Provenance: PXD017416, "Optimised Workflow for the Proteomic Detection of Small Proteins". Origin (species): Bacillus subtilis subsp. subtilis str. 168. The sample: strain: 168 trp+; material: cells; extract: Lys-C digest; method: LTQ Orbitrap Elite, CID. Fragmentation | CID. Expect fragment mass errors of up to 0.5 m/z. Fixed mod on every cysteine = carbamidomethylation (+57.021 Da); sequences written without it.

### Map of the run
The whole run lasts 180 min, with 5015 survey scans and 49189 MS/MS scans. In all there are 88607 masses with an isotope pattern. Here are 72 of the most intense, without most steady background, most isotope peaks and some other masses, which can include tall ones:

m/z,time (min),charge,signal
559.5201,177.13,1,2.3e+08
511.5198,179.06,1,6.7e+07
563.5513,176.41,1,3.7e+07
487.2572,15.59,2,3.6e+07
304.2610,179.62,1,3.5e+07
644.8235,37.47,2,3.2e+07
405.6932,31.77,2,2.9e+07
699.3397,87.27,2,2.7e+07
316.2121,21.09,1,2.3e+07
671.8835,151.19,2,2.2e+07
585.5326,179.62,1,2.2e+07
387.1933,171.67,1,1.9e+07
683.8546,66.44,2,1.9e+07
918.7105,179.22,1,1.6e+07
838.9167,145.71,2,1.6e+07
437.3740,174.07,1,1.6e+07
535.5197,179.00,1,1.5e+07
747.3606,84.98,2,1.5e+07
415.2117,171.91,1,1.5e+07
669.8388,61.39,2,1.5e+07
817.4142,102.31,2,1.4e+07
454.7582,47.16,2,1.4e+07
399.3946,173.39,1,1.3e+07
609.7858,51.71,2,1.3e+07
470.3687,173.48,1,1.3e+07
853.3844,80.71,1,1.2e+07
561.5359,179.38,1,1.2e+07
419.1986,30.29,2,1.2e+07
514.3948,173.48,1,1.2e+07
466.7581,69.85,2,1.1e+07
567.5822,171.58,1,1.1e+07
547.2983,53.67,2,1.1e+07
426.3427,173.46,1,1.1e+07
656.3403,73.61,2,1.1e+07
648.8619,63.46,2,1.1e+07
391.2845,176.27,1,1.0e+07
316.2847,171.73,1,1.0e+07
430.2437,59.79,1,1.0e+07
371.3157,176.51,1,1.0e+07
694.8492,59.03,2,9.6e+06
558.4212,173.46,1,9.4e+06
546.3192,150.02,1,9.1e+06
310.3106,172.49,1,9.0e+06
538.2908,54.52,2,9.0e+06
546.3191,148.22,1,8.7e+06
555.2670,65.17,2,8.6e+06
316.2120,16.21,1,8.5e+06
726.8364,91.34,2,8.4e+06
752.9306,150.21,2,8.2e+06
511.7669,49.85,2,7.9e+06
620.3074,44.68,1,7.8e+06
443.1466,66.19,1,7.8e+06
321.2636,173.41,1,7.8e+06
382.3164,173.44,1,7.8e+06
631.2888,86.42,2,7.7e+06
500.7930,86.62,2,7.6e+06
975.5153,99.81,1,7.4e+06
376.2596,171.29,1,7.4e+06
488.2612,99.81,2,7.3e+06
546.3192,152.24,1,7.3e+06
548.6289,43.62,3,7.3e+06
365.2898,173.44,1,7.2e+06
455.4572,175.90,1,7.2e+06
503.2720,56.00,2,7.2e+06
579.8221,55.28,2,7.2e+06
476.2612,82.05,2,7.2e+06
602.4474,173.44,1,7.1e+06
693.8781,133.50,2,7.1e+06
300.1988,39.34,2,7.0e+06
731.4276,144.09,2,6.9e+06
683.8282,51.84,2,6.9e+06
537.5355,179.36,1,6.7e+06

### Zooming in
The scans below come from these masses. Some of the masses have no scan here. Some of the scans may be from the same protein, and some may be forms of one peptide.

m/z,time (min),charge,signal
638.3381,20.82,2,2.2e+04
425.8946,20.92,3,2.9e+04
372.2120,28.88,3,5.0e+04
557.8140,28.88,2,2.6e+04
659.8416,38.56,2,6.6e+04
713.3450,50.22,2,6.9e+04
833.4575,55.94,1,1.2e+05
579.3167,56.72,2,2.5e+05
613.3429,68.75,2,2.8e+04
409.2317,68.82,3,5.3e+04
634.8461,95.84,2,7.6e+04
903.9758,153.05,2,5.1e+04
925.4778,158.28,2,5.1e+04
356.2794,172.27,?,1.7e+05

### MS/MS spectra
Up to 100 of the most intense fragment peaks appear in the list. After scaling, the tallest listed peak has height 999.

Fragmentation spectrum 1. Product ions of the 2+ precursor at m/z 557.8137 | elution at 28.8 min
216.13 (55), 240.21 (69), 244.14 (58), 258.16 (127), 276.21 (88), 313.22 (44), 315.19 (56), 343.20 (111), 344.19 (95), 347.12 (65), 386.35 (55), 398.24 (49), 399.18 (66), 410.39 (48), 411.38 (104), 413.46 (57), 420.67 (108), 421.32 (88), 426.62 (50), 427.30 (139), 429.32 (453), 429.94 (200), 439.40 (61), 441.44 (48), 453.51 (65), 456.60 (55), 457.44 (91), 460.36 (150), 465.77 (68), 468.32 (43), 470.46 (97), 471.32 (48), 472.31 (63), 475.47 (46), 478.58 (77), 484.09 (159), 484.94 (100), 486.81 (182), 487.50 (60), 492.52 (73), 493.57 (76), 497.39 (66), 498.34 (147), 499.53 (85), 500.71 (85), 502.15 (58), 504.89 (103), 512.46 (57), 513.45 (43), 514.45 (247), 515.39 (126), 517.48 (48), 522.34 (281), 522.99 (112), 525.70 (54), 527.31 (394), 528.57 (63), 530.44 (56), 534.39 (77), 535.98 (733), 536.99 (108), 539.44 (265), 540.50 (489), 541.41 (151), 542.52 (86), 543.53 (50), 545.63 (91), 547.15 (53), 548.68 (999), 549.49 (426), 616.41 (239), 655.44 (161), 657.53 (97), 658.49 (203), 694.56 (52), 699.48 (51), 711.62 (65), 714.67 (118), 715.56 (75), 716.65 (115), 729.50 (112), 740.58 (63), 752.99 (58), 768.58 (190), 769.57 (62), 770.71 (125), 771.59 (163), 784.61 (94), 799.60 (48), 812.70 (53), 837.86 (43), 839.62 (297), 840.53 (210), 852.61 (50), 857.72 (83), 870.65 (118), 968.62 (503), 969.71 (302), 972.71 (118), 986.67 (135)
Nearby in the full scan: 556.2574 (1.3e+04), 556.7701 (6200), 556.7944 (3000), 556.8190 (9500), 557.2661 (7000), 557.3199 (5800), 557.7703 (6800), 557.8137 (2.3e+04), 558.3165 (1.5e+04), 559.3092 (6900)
Annotation:
548.68,precursor-18(2+)
968.62,b9
429.32,y7(2+)
969.71,b9 M+1
839.62,b8 or y7-18
522.34,y9(2+)
616.41,y5
768.58,b7
486.81,y8(2+)
655.44,b6
460.36,y4
258.16,b3
972.71,y8
729.50,y6
276.21,y2
857.72,y7
240.21,b3-18
711.62,y6-18
769.57,b7 M+1
386.35,b4
ID: AADQLRIAEK, probability 99%
From: Para-nitrobenzyl esterase (pnbA, P37967)

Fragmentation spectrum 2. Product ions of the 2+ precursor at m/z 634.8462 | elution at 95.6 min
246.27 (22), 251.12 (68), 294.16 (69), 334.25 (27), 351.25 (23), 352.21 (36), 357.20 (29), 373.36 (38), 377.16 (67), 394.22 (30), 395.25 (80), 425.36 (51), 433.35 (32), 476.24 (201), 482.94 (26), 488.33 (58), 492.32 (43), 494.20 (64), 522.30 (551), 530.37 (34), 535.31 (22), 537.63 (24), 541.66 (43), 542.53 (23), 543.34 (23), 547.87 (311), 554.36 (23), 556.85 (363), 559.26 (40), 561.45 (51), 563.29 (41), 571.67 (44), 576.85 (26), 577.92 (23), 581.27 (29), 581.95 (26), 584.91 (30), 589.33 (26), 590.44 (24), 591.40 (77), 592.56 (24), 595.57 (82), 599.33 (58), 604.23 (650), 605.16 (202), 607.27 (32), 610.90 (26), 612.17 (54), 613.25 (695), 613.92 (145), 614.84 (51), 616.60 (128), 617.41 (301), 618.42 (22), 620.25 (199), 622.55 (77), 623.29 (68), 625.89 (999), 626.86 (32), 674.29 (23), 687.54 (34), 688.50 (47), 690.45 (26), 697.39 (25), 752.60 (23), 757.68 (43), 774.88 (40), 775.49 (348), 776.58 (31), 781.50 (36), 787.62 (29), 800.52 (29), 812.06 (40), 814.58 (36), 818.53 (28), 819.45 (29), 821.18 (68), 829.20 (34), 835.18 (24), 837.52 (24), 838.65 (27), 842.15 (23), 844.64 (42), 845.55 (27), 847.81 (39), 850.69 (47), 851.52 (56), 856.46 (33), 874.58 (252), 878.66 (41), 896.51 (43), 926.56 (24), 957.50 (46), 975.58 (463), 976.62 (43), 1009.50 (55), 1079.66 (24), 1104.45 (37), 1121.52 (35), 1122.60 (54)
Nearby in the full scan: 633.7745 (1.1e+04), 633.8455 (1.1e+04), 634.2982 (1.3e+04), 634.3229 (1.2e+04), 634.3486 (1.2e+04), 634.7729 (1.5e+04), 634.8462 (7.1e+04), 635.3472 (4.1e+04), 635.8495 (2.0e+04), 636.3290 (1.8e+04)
Annotation:
625.89,precursor-18(2+)
975.58,y9
556.85,y10(2+)
775.49,y7
547.87,y10-18(2+)
617.41,y5
874.58,y8
476.24,b4-18
395.25,b3
294.16,b2
377.16,b3-18
488.33,y4
599.33,y5-18
1009.50,b9
1122.60,b10
688.50,y6
976.62,y9 M+1
896.51,b8
563.29,b5-18
373.36,y3
781.50,b7
776.58,y7 M+1
581.27,b5
618.42,y5 M+1
ID: [Carbamyl]-LHTVSAEDLLK, probability 85%; else something else, probability 15%
From: Para-nitrobenzyl esterase (pnbA, P37967)

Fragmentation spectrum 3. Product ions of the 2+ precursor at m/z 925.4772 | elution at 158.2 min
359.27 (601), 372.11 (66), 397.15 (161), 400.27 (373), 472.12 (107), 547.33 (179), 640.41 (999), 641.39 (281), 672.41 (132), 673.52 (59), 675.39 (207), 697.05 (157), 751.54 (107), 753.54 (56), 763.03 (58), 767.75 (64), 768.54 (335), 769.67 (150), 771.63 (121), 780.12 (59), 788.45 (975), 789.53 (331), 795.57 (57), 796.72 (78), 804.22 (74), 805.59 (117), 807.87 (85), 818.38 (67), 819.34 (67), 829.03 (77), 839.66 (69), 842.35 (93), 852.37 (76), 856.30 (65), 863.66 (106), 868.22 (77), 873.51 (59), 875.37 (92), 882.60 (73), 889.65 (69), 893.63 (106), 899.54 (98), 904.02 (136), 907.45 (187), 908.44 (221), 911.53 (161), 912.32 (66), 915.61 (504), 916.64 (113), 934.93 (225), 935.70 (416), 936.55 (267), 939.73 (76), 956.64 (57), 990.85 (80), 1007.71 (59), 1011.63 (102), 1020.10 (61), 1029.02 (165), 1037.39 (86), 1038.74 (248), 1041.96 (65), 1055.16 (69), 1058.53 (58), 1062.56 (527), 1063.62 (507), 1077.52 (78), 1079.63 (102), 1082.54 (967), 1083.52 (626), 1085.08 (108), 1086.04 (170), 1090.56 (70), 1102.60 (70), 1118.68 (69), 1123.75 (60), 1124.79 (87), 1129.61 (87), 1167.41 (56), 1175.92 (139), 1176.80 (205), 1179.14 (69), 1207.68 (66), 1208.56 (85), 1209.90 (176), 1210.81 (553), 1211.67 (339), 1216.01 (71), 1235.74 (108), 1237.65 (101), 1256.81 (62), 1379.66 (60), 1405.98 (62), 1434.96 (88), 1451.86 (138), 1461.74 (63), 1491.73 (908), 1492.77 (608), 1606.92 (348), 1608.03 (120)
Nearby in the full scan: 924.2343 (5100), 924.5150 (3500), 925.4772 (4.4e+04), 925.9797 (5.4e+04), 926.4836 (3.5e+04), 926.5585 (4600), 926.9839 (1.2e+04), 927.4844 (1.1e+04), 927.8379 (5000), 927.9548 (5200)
Annotation:
640.41,y6
788.45,b6
1082.54,b8
1491.73,b12
1083.52,b8 M+1
1492.77,b12 M+1
359.27,y3
1210.81,b9
1062.56,y9
915.61,y8
400.27,b3
1606.92,b13
1211.67,b9 M+1
768.54,y7
789.53,b6 M+1
641.39,y6 M+1
675.39,b5
547.33,b4
769.67,y7 M+1
1608.03,b13 M+1
751.54,y7-17
839.66,y14(2+)
ID: [Carbamyl]-ENIFQLFFQPALDPK, probability 90%
From: Para-nitrobenzyl esterase (pnbA, P37967)

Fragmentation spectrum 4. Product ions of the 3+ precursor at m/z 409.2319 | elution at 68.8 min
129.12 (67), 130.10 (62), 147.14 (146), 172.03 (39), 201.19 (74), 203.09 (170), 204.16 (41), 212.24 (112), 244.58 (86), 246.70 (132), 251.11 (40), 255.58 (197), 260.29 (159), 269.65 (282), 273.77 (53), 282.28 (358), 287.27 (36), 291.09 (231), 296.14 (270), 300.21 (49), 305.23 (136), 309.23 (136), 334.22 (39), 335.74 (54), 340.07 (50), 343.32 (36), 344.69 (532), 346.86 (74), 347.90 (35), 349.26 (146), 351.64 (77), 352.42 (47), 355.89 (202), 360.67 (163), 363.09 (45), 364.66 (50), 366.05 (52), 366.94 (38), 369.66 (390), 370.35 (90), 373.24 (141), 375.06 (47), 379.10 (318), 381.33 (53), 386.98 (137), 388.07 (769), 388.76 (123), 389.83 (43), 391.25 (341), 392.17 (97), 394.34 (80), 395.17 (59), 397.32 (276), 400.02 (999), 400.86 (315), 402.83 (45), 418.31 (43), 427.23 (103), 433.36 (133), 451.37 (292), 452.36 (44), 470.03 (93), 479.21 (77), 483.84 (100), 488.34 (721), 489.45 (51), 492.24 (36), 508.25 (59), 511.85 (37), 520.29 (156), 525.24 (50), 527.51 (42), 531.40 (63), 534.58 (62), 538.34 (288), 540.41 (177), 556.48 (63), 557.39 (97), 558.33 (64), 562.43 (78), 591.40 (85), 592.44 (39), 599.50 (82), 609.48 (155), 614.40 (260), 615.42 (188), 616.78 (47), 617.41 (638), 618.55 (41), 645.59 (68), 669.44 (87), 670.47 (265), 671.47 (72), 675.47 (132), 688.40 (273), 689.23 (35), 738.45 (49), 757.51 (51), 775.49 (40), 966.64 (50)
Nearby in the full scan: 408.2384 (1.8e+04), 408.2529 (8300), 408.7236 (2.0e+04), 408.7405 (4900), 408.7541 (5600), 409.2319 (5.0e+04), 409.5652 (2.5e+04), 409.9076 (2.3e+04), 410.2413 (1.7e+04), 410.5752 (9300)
Relative to scan 2, this peptide measures about 43.00 Da lighter. Recurring here: scan 2's y3, y4, y5, y6 and y7. Moved by the same mass: that scan's b2 to 251.11, b5 to 538.34, b7 to 738.45, b9 to 966.64.
Annotation:
388.07,y7(2+)
488.34,y4
617.41,y5
344.69,y6(2+)
369.66,b7(2+)
451.37,b4
538.34,b5
269.65,b5(2+)
688.40,y6
540.41,b10(2+)
260.29,y2
520.29,b5-18
609.48,b6
147.14,y1
373.24,y3
305.23,b6(2+)
309.23,y5(2+)
433.36,b4-18
427.23,b8(2+)
483.84,b9(2+)
591.40,b6-18
129.12,y1-18
489.45,y4 M+1
966.64,b9
738.45,b7
452.36,b4 M+1
618.55,y5 M+1
775.49,y7
251.11,b2
334.22,b3-18
592.44,b6-18 M+1
689.23,y6 M+1
ID: LHTVSAEDLLK, probability 99%
From: Para-nitrobenzyl esterase (pnbA, P37967)

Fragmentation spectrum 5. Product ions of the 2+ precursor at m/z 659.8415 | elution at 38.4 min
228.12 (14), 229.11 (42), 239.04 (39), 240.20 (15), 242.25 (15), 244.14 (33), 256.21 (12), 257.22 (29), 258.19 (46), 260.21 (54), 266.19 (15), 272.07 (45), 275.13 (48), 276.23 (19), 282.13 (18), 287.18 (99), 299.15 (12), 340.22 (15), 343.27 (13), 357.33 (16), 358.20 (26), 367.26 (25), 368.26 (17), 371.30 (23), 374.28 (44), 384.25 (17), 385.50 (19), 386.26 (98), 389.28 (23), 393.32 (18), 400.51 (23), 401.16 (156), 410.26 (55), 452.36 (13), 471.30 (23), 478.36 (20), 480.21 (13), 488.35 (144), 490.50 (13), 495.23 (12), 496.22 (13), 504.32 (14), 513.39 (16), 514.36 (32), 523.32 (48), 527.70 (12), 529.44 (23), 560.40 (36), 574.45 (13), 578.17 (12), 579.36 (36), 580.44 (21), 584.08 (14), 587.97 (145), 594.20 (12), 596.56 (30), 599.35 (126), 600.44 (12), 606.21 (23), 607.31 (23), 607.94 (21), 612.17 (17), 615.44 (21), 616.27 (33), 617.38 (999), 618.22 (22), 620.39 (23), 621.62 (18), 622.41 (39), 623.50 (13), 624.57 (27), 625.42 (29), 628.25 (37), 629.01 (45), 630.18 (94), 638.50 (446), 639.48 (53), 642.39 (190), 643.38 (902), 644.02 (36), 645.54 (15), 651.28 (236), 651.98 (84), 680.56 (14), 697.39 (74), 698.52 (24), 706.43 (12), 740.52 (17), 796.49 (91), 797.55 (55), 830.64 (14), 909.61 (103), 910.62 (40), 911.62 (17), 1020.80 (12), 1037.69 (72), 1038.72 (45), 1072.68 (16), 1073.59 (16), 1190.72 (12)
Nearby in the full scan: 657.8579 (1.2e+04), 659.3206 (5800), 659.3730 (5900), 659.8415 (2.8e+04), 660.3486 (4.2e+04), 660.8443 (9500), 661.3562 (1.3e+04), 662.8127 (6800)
Annotation:
587.97,y10(2+)
909.61,y8
796.49,y7
697.39,y6
1037.69,y9
797.55,y7 M+1
410.26,b3
523.32,b4
1038.72,y9 M+1
910.62,y8 M+1
622.41,b5
579.36,y5-17
367.26,y3
698.52,y6 M+1
623.50,b5 M+1
ID: [Carbamyl]-THQIVTTQYGK, probability 40%; else something else, probability 60%
From: Para-nitrobenzyl esterase (pnbA, P37967), if the peptide is right

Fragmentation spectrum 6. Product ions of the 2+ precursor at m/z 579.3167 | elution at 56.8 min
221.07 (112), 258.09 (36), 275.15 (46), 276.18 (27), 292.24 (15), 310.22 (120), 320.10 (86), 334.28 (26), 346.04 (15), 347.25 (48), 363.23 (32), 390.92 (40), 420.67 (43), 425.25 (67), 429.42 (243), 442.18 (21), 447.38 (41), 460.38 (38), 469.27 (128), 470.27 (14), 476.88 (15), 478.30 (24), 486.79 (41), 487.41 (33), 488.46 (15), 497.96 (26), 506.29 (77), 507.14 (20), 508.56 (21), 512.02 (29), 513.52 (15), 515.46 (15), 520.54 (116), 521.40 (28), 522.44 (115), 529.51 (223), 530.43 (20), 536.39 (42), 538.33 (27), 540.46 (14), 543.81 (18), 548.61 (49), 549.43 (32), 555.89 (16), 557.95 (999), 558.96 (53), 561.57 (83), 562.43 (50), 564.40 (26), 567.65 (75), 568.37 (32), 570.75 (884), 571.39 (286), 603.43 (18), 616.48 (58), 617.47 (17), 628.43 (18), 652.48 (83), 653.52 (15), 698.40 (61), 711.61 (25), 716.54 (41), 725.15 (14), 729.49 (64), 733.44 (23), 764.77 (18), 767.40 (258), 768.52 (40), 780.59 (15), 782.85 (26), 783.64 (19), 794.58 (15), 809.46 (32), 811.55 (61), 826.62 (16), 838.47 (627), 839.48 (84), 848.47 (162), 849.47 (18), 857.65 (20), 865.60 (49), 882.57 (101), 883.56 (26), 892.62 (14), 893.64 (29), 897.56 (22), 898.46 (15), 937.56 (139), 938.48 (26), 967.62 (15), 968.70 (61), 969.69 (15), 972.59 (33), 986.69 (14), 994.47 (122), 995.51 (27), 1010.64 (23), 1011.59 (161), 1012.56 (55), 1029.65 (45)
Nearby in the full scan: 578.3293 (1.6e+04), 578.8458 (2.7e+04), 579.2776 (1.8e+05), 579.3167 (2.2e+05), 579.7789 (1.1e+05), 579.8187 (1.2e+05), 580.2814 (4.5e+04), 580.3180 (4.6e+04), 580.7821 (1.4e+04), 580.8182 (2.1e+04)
Against scan 1, this peptide measures about 43.01 Da heavier. The peaks in common include scan 1's y4, y5, y6, y8 and y9(2+). Shifted by that mass: scan 1's b6 to 698.40, b7 to 811.55, b9 to 1011.59.
Annotation:
570.75,precursor-18(2+)
429.42,b4 or y7(2+)
1011.59,b9
994.47,b9-17
522.44,y9(2+)
882.57,b8
729.49,y6
698.40,b6
811.55,b7
616.48,y5
1012.56,b9 M+1
865.60,b8-17
347.25,y3
460.38,y4
972.59,y8
995.51,b9-17 M+1
883.56,b8 M+1
711.61,y6-18
617.47,y5 M+1
ID: [Carbamyl]-AADQLRIAEK, probability 90%
From: Para-nitrobenzyl esterase (pnbA, P37967)

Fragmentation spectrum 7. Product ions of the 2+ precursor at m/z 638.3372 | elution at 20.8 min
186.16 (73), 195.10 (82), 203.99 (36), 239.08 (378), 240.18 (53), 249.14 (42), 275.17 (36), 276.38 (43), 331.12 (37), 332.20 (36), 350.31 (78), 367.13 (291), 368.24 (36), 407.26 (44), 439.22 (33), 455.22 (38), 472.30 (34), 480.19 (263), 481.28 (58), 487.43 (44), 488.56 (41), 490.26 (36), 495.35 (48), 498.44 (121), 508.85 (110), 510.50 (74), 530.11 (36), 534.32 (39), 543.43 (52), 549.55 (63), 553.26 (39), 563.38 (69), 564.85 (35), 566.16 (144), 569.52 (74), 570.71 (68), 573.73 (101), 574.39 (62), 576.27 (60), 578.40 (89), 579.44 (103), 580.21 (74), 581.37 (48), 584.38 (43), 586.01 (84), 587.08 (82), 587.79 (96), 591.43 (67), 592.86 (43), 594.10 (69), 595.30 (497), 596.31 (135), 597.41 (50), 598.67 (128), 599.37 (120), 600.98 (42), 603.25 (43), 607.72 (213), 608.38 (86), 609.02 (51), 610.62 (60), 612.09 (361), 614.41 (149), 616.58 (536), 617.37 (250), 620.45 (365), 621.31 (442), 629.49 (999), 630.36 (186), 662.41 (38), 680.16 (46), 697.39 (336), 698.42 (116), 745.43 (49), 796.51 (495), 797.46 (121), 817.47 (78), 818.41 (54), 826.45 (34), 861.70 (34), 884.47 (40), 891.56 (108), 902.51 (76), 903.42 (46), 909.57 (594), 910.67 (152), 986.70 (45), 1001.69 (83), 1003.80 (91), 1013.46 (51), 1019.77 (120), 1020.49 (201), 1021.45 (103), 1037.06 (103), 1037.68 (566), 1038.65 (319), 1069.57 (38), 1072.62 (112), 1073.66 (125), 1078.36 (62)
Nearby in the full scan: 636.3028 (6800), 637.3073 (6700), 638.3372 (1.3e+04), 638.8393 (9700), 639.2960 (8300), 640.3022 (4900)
Annotation:
629.49,precursor-18(2+)
909.57,y8
1037.68,y9
796.51,y7
239.08,b2
697.39,y6
1038.65,y9 M+1
367.13,y3 or b3
480.19,b4
1020.49,y9-17
910.67,y8 M+1
797.46,y7 M+1
698.42,y6 M+1
1072.62,b9
891.56,b8-18 or y8-18
1021.45,y9-17 M+1
579.44,b5
587.79,y10(2+)
578.40,y5-18
186.16,y2-18
481.28,b4 M+1
495.35,y4
662.41,b6-18
ID: THQIVTTQYGK, probability 99%
From: Para-nitrobenzyl esterase (pnbA, P37967)

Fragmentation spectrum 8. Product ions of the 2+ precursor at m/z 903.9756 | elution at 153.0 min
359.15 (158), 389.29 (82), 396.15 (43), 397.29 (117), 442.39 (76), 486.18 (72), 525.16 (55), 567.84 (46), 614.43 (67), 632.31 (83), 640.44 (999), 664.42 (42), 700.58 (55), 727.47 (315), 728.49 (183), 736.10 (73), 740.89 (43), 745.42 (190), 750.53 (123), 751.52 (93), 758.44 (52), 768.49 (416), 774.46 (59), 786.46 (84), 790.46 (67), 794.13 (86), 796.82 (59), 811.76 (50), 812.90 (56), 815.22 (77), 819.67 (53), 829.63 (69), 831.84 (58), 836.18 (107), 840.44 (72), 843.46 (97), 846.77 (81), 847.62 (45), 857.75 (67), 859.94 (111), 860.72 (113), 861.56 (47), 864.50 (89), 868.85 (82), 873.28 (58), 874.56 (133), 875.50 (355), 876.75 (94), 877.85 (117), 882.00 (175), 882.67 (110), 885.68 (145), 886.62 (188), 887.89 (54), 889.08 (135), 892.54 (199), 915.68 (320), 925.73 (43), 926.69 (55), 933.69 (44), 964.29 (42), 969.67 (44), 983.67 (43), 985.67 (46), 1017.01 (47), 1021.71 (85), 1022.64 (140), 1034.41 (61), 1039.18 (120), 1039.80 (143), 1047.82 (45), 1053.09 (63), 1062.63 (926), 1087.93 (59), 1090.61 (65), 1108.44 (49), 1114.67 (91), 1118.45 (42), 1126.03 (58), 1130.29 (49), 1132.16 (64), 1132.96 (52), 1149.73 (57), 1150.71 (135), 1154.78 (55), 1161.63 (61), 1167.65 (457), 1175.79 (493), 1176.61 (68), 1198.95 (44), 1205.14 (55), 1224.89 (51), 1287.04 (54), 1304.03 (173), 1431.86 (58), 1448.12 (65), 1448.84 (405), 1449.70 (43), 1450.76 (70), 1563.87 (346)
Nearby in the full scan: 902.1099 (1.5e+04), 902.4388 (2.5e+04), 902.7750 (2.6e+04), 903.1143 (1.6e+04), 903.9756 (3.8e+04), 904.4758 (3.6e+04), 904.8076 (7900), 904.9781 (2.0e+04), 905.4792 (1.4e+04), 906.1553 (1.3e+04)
Compared with scan 3, this peptide measures about 43.00 Da lighter. Shared peaks include that scan's y3, y6, y7, y8 and y9. Shifted by that mass: scan 3's b5 to 632.31, b6 to 745.42, b9 to 1167.65, b12 to 1448.84.
Annotation:
640.44,y6
1062.63,y9
1175.79,y10
1167.65,b9
768.49,y7
1448.84,b12
875.50,b7-17
1563.87,y13 or b13
915.68,y8
727.47,b6-18
892.54,b7
745.42,b6
359.15,y3
1022.64,b8-17
1150.71,b9-17
874.56,b7-18
750.53,y7-18
864.50,a7
632.31,b5
1450.76,y12
1176.61,y10 M+1
614.43,b5-18
1431.86,b12-17
1149.73,b9-18
1449.70,b12 M+1
ID: ENIFQLFFQPALDPK, probability 99%
From: Para-nitrobenzyl esterase (pnbA, P37967)

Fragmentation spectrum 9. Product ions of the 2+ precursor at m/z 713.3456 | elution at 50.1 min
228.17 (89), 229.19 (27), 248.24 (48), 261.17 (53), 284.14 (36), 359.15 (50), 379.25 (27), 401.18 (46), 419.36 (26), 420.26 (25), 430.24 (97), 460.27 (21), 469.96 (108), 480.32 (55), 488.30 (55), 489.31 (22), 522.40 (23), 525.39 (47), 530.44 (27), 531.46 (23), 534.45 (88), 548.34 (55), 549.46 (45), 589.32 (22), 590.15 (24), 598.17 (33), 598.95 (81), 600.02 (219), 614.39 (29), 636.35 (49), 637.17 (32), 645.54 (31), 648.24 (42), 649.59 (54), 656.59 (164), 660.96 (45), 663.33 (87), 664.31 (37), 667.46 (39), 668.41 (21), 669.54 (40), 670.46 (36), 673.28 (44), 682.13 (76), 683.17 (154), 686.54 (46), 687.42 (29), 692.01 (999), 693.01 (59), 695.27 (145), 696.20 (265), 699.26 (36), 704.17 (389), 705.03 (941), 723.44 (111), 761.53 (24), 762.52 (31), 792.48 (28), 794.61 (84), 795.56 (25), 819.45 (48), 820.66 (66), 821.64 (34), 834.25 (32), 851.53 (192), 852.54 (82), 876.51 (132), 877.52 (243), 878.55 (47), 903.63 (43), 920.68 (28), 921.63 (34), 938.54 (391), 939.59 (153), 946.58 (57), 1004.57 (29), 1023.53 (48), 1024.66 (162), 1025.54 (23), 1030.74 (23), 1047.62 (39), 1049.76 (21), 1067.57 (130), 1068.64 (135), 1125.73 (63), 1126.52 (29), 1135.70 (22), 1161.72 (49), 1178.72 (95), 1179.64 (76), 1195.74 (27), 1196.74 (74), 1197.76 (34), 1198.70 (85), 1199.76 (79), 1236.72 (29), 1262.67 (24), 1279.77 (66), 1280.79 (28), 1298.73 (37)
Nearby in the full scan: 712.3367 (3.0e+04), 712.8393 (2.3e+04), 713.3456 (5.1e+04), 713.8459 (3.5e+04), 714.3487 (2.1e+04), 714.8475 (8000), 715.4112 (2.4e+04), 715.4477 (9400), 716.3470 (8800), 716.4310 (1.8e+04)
Annotation:
938.54,y9
704.17,precursor-18(2+)
600.02,y11(2+)
851.53,y8
656.59,y12(2+)
939.59,y9 M+1
1067.57,y10
723.44,y6
469.96,y9(2+)
1178.72,b11
228.17,b2
534.45,y10(2+)
1198.70,y11
794.61,y7
852.54,y8 M+1
1199.76,y11 M+1
1179.64,b11 M+1
1279.77,b12
946.58,b9
480.32,y4
488.30,b4
359.15,b3
636.35,y5
248.24,y2
1047.62,b10
614.39,b6-18
1280.79,b12 M+1
379.25,y3
795.56,y7 M+1
1262.67,b12-17
489.31,b4 M+1
460.27,a4
ID: [Carbamyl]-AIMESGASRTMTK, probability 85%; else something else, probability 15%
From: Para-nitrobenzyl esterase (pnbA, P37967)

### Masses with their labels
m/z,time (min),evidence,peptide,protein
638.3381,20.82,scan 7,THQIVTTQYGK,pnbA
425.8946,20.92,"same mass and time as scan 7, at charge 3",THQIVTTQYGK,pnbA
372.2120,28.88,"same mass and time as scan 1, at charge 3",AADQLRIAEK,pnbA
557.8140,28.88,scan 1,AADQLRIAEK,pnbA
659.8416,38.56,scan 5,[Carbamyl]-THQIVTTQYGK (only a guess),"pnbA, if the peptide is right"
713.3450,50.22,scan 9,[Carbamyl]-AIMESGASRTMTK,pnbA
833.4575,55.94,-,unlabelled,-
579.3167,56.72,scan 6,[Carbamyl]-AADQLRIAEK,pnbA
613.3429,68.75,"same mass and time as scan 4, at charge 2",LHTVSAEDLLK,pnbA
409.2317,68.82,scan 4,LHTVSAEDLLK,pnbA
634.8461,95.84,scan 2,[Carbamyl]-LHTVSAEDLLK,pnbA
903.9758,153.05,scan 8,ENIFQLFFQPALDPK,pnbA
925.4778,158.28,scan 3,[Carbamyl]-ENIFQLFFQPALDPK,pnbA
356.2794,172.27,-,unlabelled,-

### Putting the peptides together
- Scans 1, 2, 3, 4, 6, 7, 8 and 9: 5 peptides of Para-nitrobenzyl esterase (pnbA, P37967). These scans cover residues 2-12, 211-223 and 247-282 of its 489 residues. Scan 5 may belong here too.